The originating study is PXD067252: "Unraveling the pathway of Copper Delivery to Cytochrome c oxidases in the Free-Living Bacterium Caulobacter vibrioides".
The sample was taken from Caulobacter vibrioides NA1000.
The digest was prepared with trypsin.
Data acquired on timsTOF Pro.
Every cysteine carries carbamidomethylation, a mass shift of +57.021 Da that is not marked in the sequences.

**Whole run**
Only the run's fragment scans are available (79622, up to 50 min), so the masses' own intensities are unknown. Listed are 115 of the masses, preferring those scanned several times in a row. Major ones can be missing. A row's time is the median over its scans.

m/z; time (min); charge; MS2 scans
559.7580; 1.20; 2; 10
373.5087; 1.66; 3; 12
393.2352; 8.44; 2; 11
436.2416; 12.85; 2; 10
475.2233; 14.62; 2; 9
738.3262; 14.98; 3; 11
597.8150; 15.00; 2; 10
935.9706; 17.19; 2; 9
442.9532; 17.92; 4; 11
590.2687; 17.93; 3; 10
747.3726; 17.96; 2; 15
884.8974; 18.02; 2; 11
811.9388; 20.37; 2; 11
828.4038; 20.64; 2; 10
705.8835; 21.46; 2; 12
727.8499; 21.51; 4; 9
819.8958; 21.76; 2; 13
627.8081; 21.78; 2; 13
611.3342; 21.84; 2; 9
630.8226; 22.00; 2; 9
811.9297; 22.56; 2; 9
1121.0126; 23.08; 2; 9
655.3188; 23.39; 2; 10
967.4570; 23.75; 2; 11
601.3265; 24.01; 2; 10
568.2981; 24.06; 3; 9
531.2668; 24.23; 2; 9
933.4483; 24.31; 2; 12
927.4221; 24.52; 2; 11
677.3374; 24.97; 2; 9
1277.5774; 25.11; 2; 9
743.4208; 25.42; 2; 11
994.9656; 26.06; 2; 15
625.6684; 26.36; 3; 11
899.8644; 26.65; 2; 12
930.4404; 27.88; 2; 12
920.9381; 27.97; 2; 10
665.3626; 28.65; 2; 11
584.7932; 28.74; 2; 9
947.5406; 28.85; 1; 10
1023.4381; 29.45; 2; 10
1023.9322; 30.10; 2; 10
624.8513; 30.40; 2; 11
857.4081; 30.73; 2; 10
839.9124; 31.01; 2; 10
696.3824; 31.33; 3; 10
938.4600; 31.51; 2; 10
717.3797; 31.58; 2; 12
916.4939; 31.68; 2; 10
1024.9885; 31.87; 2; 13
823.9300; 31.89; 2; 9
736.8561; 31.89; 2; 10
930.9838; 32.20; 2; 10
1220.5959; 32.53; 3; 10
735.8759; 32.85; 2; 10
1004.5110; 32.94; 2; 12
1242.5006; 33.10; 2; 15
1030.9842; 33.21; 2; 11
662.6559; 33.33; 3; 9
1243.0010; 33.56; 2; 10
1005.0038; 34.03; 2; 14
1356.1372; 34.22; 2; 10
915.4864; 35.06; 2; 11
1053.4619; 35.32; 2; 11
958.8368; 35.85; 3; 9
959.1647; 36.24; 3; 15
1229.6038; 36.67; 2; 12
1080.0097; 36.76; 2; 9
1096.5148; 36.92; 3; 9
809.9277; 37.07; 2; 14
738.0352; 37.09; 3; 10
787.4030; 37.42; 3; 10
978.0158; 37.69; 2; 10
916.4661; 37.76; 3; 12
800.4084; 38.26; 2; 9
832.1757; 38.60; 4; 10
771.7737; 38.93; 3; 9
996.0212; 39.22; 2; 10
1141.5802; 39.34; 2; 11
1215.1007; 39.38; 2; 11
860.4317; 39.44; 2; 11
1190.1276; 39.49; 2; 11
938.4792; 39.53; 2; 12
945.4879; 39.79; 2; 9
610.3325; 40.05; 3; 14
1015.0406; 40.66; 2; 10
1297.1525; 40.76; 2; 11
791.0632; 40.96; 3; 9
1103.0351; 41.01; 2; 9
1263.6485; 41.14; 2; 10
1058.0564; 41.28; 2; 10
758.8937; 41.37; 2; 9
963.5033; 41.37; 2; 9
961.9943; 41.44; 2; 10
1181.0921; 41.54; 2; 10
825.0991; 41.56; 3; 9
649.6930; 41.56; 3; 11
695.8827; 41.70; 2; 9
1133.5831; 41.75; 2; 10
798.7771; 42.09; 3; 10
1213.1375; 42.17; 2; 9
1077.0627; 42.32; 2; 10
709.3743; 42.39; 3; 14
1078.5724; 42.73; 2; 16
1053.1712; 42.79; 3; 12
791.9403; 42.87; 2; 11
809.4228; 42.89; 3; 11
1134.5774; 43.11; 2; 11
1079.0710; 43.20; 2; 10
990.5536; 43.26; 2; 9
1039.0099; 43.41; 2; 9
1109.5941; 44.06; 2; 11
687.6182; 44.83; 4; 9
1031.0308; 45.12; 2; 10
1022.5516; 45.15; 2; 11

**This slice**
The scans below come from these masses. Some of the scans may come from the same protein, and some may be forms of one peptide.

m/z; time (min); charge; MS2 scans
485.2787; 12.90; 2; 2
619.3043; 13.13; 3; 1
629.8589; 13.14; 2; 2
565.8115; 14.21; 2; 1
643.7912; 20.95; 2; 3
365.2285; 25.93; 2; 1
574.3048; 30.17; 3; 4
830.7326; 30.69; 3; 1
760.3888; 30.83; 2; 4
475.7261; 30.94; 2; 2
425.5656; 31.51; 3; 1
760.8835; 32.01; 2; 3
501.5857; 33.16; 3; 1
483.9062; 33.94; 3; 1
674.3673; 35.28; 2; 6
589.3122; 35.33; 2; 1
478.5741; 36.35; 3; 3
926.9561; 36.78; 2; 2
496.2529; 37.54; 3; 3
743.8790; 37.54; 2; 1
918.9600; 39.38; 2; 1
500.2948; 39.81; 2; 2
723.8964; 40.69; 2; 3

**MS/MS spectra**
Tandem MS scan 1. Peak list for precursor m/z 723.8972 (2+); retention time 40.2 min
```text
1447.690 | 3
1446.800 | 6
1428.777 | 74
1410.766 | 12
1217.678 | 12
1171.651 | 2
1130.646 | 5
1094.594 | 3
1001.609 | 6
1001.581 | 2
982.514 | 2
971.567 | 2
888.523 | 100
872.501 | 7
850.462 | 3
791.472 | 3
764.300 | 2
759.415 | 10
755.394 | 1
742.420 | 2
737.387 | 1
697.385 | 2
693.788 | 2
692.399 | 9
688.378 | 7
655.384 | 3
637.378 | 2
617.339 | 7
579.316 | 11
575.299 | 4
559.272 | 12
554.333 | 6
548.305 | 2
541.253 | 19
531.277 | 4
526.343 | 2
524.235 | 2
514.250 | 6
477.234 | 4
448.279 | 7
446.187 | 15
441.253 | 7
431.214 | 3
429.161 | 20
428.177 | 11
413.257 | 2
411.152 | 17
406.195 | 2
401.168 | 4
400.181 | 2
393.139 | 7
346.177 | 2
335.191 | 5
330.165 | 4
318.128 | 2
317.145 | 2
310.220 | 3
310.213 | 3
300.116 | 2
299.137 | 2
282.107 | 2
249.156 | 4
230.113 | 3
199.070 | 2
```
Leading candidate: QTSEIPVIMLTSK [firm, 99%]
Fragment ions: 230.113 is b2; 299.137 is b3-18; 300.116 is b3-17; 310.213 is int(IPV); 317.145 is b3; 318.128 is int(TSE); 330.165 is int(SEI); 335.191 is y3; 346.177 is int(MLT); 428.177 is b4-18; 429.161 is b4-17; 431.214 is int(TSEI); 441.253 is int(PVIM); 446.187 is b4; 448.279 is y4; 531.277 is a5; 541.253 is b5-18; 554.333 is int(PVIML); 559.272 is b5; 579.316 is y5; 655.384 is int(PVIMLT); 692.399 is y6; 737.387 is b7-18; 755.394 is b7; 791.472 is y7; 850.462 is b8-18; 888.523 is y8; 1001.609 is y9; 1094.594 is b10-18; 1130.646 is y10; 1217.678 is y11
Looks chimeric with: YIEAVIAAPTPFR (2+, m/z 724.40): 406.195 is b3; 477.234 is b4; 617.339 is y5; 688.378 is y6; 759.415 is y7; 872.501 is y8; 971.567 is y9; 1171.651 is y11

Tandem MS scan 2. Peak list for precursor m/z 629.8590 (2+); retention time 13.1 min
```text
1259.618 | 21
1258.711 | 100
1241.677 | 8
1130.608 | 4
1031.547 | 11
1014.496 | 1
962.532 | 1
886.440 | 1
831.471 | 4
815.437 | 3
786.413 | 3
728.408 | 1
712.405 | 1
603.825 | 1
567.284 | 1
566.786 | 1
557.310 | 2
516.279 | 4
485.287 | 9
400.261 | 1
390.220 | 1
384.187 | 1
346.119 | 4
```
Leading candidate: KVAESIREQAK [good, 90%]
Fragment ions: 516.279 is y9^2+; 831.471 is y7; 1031.547 is y9; 1130.608 is y10; 1258.711 is precursor
Looks chimeric with: AGCGVSKDPAAAR (2+, m/z 630.31): 346.119 is b4; 485.287 is y5; 728.408 is y7; 815.437 is y8

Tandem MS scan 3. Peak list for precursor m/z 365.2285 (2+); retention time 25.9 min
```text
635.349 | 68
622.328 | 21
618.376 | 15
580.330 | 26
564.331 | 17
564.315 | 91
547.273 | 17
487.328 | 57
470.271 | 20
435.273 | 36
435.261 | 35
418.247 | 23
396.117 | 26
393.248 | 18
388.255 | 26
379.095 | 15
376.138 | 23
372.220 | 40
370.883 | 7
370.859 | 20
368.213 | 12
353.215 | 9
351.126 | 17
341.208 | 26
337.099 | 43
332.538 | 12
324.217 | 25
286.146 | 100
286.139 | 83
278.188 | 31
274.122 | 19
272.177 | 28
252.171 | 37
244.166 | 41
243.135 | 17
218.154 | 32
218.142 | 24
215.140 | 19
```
Leading candidate: LEVGLAK [good, 85%]
Fragment ions: 215.140 is a2; 218.154 is y2; 243.135 is b2; 244.166 is y5^2+; 388.255 is y4; 487.328 is y5

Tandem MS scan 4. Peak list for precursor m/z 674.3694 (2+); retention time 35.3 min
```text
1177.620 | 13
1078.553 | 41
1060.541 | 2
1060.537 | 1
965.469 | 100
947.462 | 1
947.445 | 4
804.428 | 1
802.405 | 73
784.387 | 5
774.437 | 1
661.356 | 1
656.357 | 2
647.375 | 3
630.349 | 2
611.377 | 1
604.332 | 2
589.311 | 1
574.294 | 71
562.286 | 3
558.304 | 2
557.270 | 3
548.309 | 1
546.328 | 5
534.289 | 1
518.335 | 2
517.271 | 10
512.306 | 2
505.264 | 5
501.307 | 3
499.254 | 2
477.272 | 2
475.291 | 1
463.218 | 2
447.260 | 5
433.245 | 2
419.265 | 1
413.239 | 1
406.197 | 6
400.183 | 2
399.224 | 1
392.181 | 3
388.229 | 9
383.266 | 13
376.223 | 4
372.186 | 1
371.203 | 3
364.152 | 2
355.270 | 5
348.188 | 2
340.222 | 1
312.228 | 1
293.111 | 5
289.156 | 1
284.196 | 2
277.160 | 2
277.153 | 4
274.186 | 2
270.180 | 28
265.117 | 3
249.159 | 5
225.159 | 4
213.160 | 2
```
Leading candidate: AVVLYEVGENVR [firm, 99%]
Fragment ions: 213.160 is int(VL); 249.159 is int(LY-28); 265.117 is int(YE-28); 270.180 is b3; 274.186 is y2; 277.153 is int(LY); 293.111 is int(YE); 312.228 is int(VVL); 355.270 is a4; 371.203 is y3-17; 376.223 is int(VLY); 383.266 is b4; 388.229 is y3; 392.181 is int(YEV); 400.183 is int(VGEN); 406.197 is int(LYE); 475.291 is int(VVLY); 505.264 is int(VLYE); 517.271 is y4; 518.335 is a5; 546.328 is b5; 557.270 is y5-17; 574.294 is y5; 589.311 is y10^2+; 774.437 is b7; 784.387 is y7-18; 802.405 is y7; 947.462 is y8-18; 965.469 is y8; 1060.541 is y9-18; 1078.553 is y9; 1177.620 is y10

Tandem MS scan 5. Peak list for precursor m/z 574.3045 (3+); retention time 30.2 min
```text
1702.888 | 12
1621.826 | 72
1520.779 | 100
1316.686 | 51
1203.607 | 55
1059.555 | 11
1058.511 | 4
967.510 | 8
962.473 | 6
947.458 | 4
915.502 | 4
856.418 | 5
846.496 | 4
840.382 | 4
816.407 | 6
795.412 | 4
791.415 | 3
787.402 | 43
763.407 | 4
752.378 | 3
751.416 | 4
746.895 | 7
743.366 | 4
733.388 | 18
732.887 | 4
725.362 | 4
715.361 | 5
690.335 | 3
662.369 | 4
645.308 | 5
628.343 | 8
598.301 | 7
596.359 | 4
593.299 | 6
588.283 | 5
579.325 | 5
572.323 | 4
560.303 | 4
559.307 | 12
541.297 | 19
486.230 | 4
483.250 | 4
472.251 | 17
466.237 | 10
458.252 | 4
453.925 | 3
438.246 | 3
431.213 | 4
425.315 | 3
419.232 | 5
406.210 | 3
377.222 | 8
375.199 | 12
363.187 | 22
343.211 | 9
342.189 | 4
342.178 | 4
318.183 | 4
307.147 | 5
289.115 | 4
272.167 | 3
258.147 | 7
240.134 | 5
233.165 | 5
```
Leading candidate: VTGFLGSGSKPMPVSEK [firm, 99%]
Fragment ions: 240.134 is b3-18; 258.147 is b3; 289.115 is int(GSGS); 318.183 is int(GFL); 363.187 is y3; 419.232 is int(TGFL); 458.252 is y8^2+; 541.297 is y5-18; 559.307 is y5; 593.299 is y12-18^2+; 752.378 is y15-17^2+; 787.402 is y7; 915.502 is y8; 1059.555 is y10; 1203.607 is y12; 1316.686 is y13; 1520.779 is y15; 1621.826 is y16

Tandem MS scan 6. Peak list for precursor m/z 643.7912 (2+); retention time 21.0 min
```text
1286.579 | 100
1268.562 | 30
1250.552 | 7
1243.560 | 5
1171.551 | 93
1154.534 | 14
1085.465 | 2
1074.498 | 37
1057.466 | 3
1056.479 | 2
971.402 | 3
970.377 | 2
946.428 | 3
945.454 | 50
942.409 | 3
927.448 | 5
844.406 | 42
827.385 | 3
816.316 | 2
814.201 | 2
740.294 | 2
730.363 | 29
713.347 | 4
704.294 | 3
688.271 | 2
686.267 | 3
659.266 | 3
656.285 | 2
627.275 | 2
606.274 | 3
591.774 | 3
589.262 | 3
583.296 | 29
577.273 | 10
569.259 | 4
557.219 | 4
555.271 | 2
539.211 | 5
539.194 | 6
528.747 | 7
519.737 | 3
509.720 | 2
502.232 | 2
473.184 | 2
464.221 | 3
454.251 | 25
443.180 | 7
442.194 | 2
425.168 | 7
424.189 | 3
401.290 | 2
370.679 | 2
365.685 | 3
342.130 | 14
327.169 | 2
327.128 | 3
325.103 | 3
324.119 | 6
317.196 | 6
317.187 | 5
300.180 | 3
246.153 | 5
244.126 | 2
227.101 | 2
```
Leading candidate: DPETNFEHAAR [firm, 99%]
Fragment ions: 227.101 is int(PE); 246.153 is y2; 317.196 is y3; 324.119 is b3-18; 342.130 is b3; 365.685 is y6^2+; 425.168 is b4-18; 442.194 is int(PETN); 443.180 is b4; 454.251 is y4; 464.221 is y8-18^2+; 528.747 is y9-18^2+; 539.211 is b5-18; 557.219 is b5; 577.273 is y10-18^2+; 583.296 is y5; 589.262 is int(PETNF); 704.294 is b6; 713.347 is y6-17; 730.363 is y6; 816.316 is b7-17; 827.385 is y7-17; 844.406 is y7; 927.448 is y8-18; 945.454 is y8; 970.377 is b8; 1056.479 is y9-18; 1057.466 is y9-17; 1074.498 is y9; 1154.534 is y10-17; 1171.551 is y10; 1286.579 is precursor

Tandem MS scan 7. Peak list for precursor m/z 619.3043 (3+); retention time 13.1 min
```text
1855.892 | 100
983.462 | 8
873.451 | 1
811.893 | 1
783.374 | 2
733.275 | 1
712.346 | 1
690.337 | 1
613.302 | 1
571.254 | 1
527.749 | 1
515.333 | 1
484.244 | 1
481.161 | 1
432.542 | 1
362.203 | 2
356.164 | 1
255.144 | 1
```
Leading candidate: RARPEEEDAPSAGGAAGSK [good, 90%]
Fragment ions: 362.203 is y4; 527.749 is b9^2+; 613.302 is precursor-18^3+; 712.346 is b14^2+; 783.374 is b16^2+; 811.893 is b17^2+; 873.451 is y11; 983.462 is b8; 1855.892 is precursor

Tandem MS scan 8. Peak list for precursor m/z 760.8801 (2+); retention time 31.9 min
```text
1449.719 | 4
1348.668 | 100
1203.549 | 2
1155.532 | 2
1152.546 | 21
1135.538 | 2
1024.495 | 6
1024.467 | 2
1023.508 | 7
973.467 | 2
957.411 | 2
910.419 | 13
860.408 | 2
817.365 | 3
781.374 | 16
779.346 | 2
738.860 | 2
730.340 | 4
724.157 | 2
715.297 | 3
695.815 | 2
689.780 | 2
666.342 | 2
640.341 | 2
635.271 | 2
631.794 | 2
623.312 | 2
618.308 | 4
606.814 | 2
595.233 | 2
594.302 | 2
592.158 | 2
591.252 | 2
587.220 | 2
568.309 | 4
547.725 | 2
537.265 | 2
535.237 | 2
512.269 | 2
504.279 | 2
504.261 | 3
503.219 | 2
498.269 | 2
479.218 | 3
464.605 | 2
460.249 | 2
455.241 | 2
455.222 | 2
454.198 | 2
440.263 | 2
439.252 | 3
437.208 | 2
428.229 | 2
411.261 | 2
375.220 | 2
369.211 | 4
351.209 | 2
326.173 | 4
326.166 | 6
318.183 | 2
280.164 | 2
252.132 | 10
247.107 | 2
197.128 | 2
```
Leading candidate: ATPVELEYNQ[+0.9840]VEK [fair, 75%] or ATPVELEYN[+0.9840]QVEK [speculative, 20%]
Localization is not certain.
Fragment ions (first sequence): 197.128 is int(PV); 252.132 is b3-18; 326.173 is int(PVE); 351.209 is b4-18; 369.211 is b4; 375.220 is y3; 504.261 is y4; 535.237 is int(ELEY); 618.308 is y5; 781.374 is y6; 910.419 is y7; 1023.508 is y8; 1152.546 is y9; 1348.668 is y11; 1449.719 is y12

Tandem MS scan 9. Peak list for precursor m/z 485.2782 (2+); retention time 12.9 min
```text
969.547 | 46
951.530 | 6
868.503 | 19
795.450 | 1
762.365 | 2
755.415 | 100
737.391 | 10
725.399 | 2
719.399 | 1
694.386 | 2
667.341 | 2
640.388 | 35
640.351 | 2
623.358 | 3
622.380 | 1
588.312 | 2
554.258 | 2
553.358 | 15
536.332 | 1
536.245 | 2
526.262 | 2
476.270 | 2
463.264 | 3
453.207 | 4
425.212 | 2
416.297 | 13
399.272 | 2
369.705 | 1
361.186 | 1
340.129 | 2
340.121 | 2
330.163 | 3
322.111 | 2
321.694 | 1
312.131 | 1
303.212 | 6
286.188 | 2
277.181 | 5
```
Leading candidate: TIDSHIKR [firm, 99%]
Fragment ions: 277.181 is y4^2+; 286.188 is y2-17; 303.212 is y2; 330.163 is b3; 399.272 is y3-17; 416.297 is y3; 453.207 is int(IDSH); 476.270 is precursor-18^2+; 526.262 is a5; 536.245 is b5-18; 536.332 is y4-17; 553.358 is y4; 554.258 is b5; 622.380 is y5-18; 623.358 is y5-17; 640.388 is y5; 667.341 is b6; 755.415 is y6; 868.503 is y7; 969.547 is precursor

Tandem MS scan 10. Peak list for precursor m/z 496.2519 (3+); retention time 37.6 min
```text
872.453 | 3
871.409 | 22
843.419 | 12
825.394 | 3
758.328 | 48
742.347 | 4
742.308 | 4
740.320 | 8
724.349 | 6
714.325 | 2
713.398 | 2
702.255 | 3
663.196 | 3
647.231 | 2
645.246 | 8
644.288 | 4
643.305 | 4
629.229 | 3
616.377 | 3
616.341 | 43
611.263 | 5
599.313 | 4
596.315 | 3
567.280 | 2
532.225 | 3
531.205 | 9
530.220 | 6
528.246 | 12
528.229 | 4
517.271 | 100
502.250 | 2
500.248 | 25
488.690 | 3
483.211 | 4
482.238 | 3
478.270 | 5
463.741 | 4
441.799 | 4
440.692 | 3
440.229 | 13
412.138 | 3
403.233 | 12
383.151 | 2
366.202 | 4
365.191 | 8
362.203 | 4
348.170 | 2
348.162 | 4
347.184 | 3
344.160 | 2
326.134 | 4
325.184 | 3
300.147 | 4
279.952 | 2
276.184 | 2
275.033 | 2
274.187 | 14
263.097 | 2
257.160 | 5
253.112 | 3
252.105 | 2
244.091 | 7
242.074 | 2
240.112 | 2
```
Leading candidate: INHMFDLVNEVR [firm, 99%]
Fragment ions: 244.091 is int(NE); 257.160 is y2-17; 274.187 is y2; 347.184 is b3-18; 348.170 is b3-17; 365.191 is b3; 383.151 is int(NHM); 403.233 is y3; 500.248 is y4-17; 517.271 is y4; 530.220 is int(NHMF); 531.205 is int(HMFD); 599.313 is y5-17; 616.341 is y5; 643.305 is b5; 740.320 is b6-18; 758.328 is b6; 843.419 is a7; 871.409 is b7

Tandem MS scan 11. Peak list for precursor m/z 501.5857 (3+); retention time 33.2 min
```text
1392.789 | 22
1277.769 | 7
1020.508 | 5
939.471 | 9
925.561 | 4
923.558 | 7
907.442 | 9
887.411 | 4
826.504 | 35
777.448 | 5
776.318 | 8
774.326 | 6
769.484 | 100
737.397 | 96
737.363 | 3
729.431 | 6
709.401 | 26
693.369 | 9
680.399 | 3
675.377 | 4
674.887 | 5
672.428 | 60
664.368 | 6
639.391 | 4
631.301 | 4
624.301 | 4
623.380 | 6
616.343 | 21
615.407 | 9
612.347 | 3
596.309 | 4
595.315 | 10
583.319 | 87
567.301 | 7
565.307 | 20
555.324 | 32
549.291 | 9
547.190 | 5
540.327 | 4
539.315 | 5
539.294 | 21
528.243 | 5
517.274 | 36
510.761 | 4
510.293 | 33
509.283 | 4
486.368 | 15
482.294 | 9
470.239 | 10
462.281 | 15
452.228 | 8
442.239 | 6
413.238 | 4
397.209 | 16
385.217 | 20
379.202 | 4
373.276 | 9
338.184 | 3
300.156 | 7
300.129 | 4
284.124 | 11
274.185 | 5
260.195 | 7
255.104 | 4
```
Against scan 10, the neutral mass is about 16.00 Da heavier. Shared peaks include that scan's y2, y4 and y5. Shifted by that mass: scan 10's b6 to 774.326, b7 to 887.411.
Leading candidate: INHM[+15.9949]FDLVNEVR [good, 90%]
Fragment ions: 274.185 is y2; 385.217 is y3-18; 517.274 is y4; 616.343 is y5; 729.431 is y6; 774.326 is b6; 887.411 is b7

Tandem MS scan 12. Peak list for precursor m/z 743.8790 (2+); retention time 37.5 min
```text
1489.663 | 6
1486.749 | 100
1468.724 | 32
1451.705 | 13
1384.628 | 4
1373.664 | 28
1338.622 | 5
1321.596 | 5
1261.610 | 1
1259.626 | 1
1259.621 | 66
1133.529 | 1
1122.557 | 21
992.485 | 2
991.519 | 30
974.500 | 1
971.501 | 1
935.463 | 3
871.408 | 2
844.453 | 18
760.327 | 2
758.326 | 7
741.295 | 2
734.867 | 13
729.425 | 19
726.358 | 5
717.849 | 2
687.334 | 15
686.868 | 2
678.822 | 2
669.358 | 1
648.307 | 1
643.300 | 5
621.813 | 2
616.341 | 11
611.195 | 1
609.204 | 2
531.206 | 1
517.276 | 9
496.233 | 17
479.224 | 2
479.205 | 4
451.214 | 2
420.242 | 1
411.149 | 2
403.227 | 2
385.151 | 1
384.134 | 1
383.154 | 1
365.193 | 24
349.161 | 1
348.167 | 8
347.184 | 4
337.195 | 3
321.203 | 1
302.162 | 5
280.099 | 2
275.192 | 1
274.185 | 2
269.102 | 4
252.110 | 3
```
Same neutral mass as scan 10, in a different charge state and at about the same time. Recurring here: that scan's b3, b5, b6, b7, y2, y3, y4 and y5.
Leading candidate: INHMFDLVNEVR [firm, 99%]
Fragment ions: 252.110 is int(NH); 274.185 is y2; 337.195 is a3; 347.184 is b3-18; 348.167 is b3-17; 365.193 is b3; 403.227 is y3; 479.205 is b4-17; 496.233 is b4; 517.276 is y4; 616.341 is y5; 643.300 is b5; 648.307 is b11-17^2+; 678.822 is y11-17^2+; 687.334 is y11^2+; 729.425 is y6; 734.867 is precursor-18^2+; 741.295 is b6-17; 758.326 is b6; 844.453 is y7; 871.408 is b7; 974.500 is y8-17; 991.519 is y8; 1122.557 is y9; 1259.621 is y10; 1373.664 is y11; 1486.749 is precursor

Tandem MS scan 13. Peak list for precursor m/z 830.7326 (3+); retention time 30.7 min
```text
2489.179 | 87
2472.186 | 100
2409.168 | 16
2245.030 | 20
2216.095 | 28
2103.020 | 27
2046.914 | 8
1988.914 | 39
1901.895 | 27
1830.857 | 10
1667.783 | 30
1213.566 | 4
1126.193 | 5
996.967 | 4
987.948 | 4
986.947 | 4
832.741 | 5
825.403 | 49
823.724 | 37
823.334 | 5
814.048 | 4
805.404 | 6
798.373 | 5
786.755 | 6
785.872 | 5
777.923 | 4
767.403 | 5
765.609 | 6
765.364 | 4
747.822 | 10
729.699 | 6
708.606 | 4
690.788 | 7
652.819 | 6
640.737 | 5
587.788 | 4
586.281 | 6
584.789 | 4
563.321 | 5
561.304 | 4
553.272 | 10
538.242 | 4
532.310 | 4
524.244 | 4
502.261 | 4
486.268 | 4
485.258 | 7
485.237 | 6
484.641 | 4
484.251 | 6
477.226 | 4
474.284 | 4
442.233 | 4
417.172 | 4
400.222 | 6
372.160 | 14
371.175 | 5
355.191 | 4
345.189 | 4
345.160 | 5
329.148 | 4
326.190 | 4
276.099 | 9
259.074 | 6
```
Leading candidate: QM[+15.9949]LLSAYPQRDPETNFEHAAR [good, 90%]
Fragment ions: 259.074 is b2-17; 276.099 is b2; 371.175 is b3-18; 372.160 is b3-17; 484.251 is b4-18; 485.237 is b4-17; 502.261 is b4; 586.281 is y10^2+; 785.872 is y13^2+; 805.404 is b7-18; 825.403 is y14-18^2+; 1667.783 is y14; 1830.857 is y15; 1901.895 is y16; 1988.914 is y17; 2245.030 is b19

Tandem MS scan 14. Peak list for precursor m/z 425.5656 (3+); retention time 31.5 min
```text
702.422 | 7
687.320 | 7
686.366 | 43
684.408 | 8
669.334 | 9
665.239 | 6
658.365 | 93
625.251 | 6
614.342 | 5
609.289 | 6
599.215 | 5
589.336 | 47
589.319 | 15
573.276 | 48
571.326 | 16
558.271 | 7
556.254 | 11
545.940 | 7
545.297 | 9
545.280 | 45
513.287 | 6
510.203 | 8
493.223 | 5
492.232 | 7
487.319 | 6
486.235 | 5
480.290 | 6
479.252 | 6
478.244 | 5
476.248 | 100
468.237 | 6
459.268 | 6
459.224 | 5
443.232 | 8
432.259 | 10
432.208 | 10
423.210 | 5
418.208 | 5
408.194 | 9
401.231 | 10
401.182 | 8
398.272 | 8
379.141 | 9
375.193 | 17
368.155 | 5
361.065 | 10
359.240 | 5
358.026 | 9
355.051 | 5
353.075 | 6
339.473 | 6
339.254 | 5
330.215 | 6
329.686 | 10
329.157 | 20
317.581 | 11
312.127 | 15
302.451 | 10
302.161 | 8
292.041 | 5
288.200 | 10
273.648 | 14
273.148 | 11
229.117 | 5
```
Leading candidate: DGRPFLITAER [firm, 99%]
Fragment ions: 312.127 is b3-17; 329.157 is b3; 375.193 is y3; 401.231 is int(RPF); 408.194 is b4-18; 459.224 is y4-17; 476.248 is y4; 556.254 is b5-17; 571.326 is y5-18; 573.276 is b5; 589.336 is y5; 658.365 is a6; 669.334 is b6-17; 684.408 is y6-18; 686.366 is b6; 702.422 is y6

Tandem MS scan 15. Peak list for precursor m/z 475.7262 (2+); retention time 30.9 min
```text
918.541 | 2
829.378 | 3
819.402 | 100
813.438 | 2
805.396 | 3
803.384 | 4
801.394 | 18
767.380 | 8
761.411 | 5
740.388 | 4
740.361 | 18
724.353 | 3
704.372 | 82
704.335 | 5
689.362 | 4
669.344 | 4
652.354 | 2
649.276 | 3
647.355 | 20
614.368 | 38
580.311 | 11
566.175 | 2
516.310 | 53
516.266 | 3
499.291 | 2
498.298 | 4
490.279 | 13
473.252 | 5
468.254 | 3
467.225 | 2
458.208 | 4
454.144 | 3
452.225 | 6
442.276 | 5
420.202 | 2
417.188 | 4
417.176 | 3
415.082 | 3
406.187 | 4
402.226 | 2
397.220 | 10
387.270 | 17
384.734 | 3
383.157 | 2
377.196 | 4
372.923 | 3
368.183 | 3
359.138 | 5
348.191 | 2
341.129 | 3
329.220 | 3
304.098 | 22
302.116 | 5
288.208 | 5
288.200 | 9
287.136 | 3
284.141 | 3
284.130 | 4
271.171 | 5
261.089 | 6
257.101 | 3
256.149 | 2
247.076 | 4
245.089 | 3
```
Leading candidate: MDGMEVLR [firm, 99%]
Fragment ions: 247.076 is b2; 261.089 is int(ME); 271.171 is y2-17; 288.200 is y2; 304.098 is b3; 387.270 is y3; 417.176 is int(GMEV); 498.298 is y4-18; 499.291 is y4-17; 516.310 is y4; 647.355 is y5; 704.372 is y6; 801.394 is y7-18; 819.402 is y7

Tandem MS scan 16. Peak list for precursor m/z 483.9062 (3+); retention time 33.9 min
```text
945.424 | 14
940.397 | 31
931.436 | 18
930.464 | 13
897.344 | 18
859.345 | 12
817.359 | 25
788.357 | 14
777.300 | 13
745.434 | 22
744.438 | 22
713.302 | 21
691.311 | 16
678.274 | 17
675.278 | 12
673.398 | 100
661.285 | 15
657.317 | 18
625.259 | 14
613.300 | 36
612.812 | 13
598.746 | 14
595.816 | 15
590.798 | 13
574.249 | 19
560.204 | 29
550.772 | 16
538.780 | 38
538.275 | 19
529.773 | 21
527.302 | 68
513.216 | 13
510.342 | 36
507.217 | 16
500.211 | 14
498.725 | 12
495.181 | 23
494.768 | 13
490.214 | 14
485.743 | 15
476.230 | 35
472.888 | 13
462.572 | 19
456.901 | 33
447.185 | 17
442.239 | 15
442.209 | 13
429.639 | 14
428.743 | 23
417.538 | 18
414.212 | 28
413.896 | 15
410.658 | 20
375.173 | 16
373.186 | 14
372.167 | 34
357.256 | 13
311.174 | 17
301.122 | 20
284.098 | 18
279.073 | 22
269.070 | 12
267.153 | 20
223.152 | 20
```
Leading candidate: M[+15.9949]NLSDEAYHLIK [good, 90%]
Fragment ions: 311.174 is b3-64; 375.173 is b3; 462.572 is precursor-64^3+; 494.768 is y8^2+; 510.342 is y4; 538.275 is y9^2+; 560.204 is b5-17; 673.398 is y5; 744.438 is y6; 777.300 is b7

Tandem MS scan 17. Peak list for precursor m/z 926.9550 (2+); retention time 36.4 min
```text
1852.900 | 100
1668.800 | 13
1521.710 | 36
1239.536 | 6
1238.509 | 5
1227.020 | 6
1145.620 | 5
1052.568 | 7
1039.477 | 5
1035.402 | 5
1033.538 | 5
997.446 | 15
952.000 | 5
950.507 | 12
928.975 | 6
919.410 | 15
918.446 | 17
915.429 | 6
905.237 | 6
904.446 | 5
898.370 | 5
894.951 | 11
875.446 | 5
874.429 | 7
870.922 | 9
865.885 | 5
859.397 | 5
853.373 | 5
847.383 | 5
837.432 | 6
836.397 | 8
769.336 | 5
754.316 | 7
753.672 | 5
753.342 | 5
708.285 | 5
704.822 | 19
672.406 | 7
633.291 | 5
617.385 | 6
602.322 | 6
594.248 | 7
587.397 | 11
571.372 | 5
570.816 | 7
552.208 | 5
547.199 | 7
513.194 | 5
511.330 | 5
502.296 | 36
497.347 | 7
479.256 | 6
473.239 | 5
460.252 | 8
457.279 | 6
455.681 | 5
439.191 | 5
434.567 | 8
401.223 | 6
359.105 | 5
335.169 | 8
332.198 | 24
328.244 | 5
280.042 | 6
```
Leading candidate: IAFIGLGNM[+15.9949]GGGM[+15.9949]AANQAK [good, 90%]
Fragment ions: 332.198 is b3; 460.252 is y4; 502.296 is b5; 602.322 is y6; 672.406 is b7; 704.822 is y15^2+; 894.951 is precursor-64^2+; 918.446 is precursor-17^2+; 1238.509 is y13; 1521.710 is y16; 1668.800 is y17; 1852.900 is precursor

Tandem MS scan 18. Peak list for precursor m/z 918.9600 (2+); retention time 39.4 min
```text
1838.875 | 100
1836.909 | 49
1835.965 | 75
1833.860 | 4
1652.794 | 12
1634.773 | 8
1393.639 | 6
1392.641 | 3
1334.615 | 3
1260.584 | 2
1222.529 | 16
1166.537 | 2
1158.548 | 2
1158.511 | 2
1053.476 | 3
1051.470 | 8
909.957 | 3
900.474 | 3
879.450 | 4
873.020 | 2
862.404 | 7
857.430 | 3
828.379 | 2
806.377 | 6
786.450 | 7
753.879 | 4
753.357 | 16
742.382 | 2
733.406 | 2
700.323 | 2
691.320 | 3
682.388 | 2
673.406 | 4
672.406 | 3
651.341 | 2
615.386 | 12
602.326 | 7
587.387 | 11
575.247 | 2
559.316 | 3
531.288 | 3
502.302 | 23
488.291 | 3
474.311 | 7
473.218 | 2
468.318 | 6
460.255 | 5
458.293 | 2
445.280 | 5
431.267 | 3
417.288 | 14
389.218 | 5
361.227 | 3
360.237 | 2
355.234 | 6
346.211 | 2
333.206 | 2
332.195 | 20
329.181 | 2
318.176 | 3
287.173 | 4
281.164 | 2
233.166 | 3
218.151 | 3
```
Against scan 17, the neutral mass is about 15.99 Da lighter. Recurring here: that scan's b3, b5, b7, y4 and y6. Shifted by that mass: scan 17's y13 to 1222.529, y17 to 1652.794.
Leading candidate: IAFIGLGNMGGGM[+15.9949]AANQAK [good, 95%]
Fragment ions: 218.151 is y2; 329.181 is y3-17; 332.195 is b3; 346.211 is y3; 389.218 is int(AFIG); 417.288 is a4; 431.267 is int(FIGL); 445.280 is b4; 460.255 is y4; 502.302 is b5; 531.288 is y5; 587.387 is a6; 602.326 is y6; 615.386 is b6; 672.406 is b7; 742.382 is y8-64; 753.357 is y16^2+; 786.450 is b8; 806.377 is y8; 862.404 is y18^2+; 900.474 is b9-17; 909.957 is precursor-18^2+; 1051.470 is y11; 1222.529 is y13; 1392.641 is y15; 1652.794 is y17; 1836.909 is precursor

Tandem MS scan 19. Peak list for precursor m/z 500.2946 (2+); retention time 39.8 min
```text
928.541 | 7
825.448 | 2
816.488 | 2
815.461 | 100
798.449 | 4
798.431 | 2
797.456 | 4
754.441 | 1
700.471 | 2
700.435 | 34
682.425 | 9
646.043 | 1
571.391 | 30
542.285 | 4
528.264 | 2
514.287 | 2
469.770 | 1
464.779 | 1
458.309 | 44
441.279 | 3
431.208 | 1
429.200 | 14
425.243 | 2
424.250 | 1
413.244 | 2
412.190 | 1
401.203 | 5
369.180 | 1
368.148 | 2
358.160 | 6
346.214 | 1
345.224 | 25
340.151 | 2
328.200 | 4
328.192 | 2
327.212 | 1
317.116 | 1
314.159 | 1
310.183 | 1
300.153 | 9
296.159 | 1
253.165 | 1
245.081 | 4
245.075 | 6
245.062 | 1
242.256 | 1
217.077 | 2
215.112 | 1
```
Leading candidate: ALDEILGLR [firm, 99%]
Fragment ions: 245.075 is int(DE); 300.153 is b3; 327.212 is y3-18; 328.200 is y3-17; 340.151 is int(LDE-18); 345.224 is y3; 358.160 is int(LDE); 401.203 is a4; 429.200 is b4; 441.279 is y4-17; 458.309 is y4; 464.779 is y8^2+; 514.287 is a5; 542.285 is b5; 571.391 is y5; 682.425 is y6-18; 700.435 is y6; 797.456 is y7-18; 798.431 is y7-17; 815.461 is y7; 928.541 is y8

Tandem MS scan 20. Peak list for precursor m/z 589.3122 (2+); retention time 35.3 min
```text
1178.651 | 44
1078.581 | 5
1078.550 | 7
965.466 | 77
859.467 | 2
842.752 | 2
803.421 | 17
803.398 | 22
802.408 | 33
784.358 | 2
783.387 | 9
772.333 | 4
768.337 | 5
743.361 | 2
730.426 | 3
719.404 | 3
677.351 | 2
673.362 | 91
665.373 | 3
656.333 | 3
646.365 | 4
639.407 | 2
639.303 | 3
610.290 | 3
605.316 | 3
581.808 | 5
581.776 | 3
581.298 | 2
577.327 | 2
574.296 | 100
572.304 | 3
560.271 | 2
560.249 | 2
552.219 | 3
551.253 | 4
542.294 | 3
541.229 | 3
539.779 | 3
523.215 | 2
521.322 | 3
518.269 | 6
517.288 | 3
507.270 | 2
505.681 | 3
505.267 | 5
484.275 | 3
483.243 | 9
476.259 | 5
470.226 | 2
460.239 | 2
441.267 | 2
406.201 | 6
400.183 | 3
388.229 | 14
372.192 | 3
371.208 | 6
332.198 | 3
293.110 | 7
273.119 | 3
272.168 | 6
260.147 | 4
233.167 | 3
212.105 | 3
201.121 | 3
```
Relative to scan 4, this peptide measures about 170.11 Da lighter. Recurring here: scan 4's y3, y5, y7, y8 and y9.
Leading candidate: VLYEVGENVR [firm, 99%]
Fragment ions: 293.110 is int(YE); 371.208 is y3-17; 388.229 is y3; 400.183 is int(VGEN); 483.243 is y8^2+; 505.267 is b4; 539.779 is y9^2+; 574.296 is y5; 656.333 is y6-17; 673.362 is y6; 802.408 is y7; 965.466 is y8; 1078.550 is y9

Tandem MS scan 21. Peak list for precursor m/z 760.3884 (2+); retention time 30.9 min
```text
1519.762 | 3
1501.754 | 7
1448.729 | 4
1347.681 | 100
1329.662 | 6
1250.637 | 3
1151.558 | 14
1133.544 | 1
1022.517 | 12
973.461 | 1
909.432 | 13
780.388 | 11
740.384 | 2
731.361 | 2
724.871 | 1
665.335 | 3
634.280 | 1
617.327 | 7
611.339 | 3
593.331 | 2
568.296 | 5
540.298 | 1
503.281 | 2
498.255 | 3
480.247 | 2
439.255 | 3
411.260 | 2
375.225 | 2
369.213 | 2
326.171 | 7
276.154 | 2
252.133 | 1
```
Leading candidate: ATPVELEYNQVEK [firm, 99%]
Fragment ions: 252.133 is b3-18; 276.154 is y2; 326.171 is int(PVE); 369.213 is b4; 375.225 is y3; 439.255 is int(PVEL); 480.247 is b5-18; 498.255 is b5; 503.281 is y4; 568.296 is int(PVELE); 593.331 is b6-18; 611.339 is b6; 617.327 is y5; 665.335 is y11-18^2+; 724.871 is y12^2+; 731.361 is int(PVELEY); 740.384 is b7; 780.388 is y6; 909.432 is y7; 1022.517 is y8; 1133.544 is y9-18; 1151.558 is y9; 1250.637 is y10; 1329.662 is y11-18; 1347.681 is y11; 1448.729 is y12; 1519.762 is precursor

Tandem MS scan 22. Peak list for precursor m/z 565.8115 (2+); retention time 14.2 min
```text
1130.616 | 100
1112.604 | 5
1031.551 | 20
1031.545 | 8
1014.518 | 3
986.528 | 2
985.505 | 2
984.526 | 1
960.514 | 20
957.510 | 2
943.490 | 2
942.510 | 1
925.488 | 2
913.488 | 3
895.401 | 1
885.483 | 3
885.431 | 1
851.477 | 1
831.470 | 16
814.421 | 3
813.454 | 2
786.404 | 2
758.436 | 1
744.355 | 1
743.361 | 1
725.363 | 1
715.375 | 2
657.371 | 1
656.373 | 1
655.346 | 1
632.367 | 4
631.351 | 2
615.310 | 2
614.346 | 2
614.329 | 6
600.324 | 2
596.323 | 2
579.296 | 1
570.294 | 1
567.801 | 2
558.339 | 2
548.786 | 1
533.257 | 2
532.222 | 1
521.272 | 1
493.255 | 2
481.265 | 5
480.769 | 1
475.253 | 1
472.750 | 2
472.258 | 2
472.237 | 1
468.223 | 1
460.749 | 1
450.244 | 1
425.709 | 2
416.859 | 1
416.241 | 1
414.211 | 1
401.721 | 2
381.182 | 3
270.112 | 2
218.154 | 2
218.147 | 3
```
Leading candidate: VAESIREQAK [firm, 99%]
Fragment ions: 218.147 is y2; 414.211 is int(REQ); 416.241 is y7^2+; 472.237 is y8-17^2+; 475.253 is y4; 480.769 is y8^2+; 614.329 is y5-17; 631.351 is y5; 656.373 is b6; 813.454 is y7-18; 831.470 is y7; 885.483 is a8; 913.488 is b8; 942.510 is y8-18; 943.490 is y8-17; 960.514 is y8; 984.526 is b9; 1014.518 is y9-17; 1031.545 is y9; 1130.616 is precursor

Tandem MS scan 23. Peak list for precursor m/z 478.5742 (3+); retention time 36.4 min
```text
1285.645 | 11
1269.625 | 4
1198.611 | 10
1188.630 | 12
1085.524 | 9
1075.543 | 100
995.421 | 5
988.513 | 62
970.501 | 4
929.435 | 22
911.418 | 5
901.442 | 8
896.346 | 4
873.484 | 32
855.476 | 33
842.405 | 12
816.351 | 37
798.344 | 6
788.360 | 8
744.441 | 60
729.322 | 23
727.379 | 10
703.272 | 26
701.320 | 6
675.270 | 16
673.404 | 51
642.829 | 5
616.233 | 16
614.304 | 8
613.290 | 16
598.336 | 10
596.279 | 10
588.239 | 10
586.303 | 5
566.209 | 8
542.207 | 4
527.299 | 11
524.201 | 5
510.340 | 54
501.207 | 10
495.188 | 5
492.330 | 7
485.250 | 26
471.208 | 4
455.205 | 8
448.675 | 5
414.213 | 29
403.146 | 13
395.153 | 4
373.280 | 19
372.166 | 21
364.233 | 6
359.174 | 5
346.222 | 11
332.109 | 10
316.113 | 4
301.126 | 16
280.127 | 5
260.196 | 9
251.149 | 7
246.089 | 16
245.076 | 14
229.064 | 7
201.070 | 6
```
Against scan 16, this peptide measures about 16.00 Da lighter. Shared peaks include that scan's y4, y5 and y6. Shifted by that mass: scan 16's b3 to 359.174.
Leading candidate: MNLSDEAYHLIK [firm, 99%]
Fragment ions: 229.064 is b2-17; 245.076 is int(DE); 246.089 is b2; 251.149 is int(HL); 260.196 is y2; 316.113 is int(DEA); 332.109 is int(SDE); 359.174 is b3; 364.233 is int(HLI); 372.166 is int(AYH); 373.280 is y3; 403.146 is int(SDEA); 414.213 is int(YHL); 485.250 is int(AYHL); 492.330 is y4-18; 501.207 is int(EAYH); 510.340 is y4; 527.299 is int(YHLI); 586.303 is y10-17^2+; 642.829 is y11-18^2+; 673.404 is y5; 744.441 is y6; 855.476 is y7-18; 873.484 is y7; 970.501 is y8-18; 988.513 is y8; 1075.543 is y9; 1188.630 is y10; 1285.645 is y11-17

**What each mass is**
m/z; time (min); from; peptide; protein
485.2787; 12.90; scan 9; TIDSHIKR; chvI
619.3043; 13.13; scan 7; RARPEEEDAPSAGGAAGSK; chvI
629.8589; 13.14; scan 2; KVAESIREQAK; nusG
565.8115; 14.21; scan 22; VAESIREQAK; nusG
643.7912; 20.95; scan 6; DPETNFEHAAR; NAD(P)H:FMN oxidoreductase family protein (A0A0H3C7J6)
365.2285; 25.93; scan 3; LEVGLAK; smpB
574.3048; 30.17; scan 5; VTGFLGSGSKPMPVSEK; nusG
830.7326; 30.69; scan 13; QM[+15.9949]LLSAYPQRDPETNFEHAAR; NAD(P)H:FMN oxidoreductase family protein (A0A0H3C7J6)
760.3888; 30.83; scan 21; ATPVELEYNQVEK; nusG
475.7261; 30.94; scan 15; MDGMEVLR; chvI
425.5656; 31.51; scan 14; DGRPFLITAER; LPS export ABC transporter periplasmic protein LptC (A0A0H3C7M2)
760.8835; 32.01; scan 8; ATPVELEYNQ[+0.9840]VEK (site uncertain); nusG
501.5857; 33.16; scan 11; INHM[+15.9949]FDLVNEVR; NAD(P)H:FMN oxidoreductase family protein (A0A0H3C7J6)
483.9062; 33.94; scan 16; M[+15.9949]NLSDEAYHLIK; nusG
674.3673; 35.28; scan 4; AVVLYEVGENVR; nusG
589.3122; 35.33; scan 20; VLYEVGENVR; nusG
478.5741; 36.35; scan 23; MNLSDEAYHLIK; nusG
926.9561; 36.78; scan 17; IAFIGLGNM[+15.9949]GGGM[+15.9949]AANQAK; 3-hydroxyisobutyrate dehydrogenase (A0A0H3C9B4)
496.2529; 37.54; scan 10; INHMFDLVNEVR; NAD(P)H:FMN oxidoreductase family protein (A0A0H3C7J6)
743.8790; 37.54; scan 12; INHMFDLVNEVR; NAD(P)H:FMN oxidoreductase family protein (A0A0H3C7J6)
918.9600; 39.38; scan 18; IAFIGLGNMGGGM[+15.9949]AANQAK; 3-hydroxyisobutyrate dehydrogenase (A0A0H3C9B4)
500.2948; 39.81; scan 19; ALDEILGLR; NAD(P)H:FMN oxidoreductase family protein (A0A0H3C7J6)
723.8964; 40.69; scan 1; QTSEIPVIMLTSK; chvI

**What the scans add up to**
- Scans 1, 7, 9 and 15: 4 peptides of Two-component response regulator chvI (chvI, A0A0H3C437). These scans cover residues 58-65, 69-81, 118-136 and 200-207 of its 235 residues.
- Scans 2, 4, 5, 8, 16, 20, 21, 22 and 23: 7 peptides of Transcription termination/antitermination protein NusG (nusG, A0A0H3CCY8). These scans cover residues 25-35, 77-88, 93-109, 127-138 and 171-183 of its 185 residues.
- Scans 6, 10, 11, 12, 13 and 19: 4 peptides of NAD(P)H:FMN oxidoreductase family protein (CCNA_01516, A0A0H3C7J6). These scans cover residues 89-100, 112-132 and 162-170 of its 210 residues.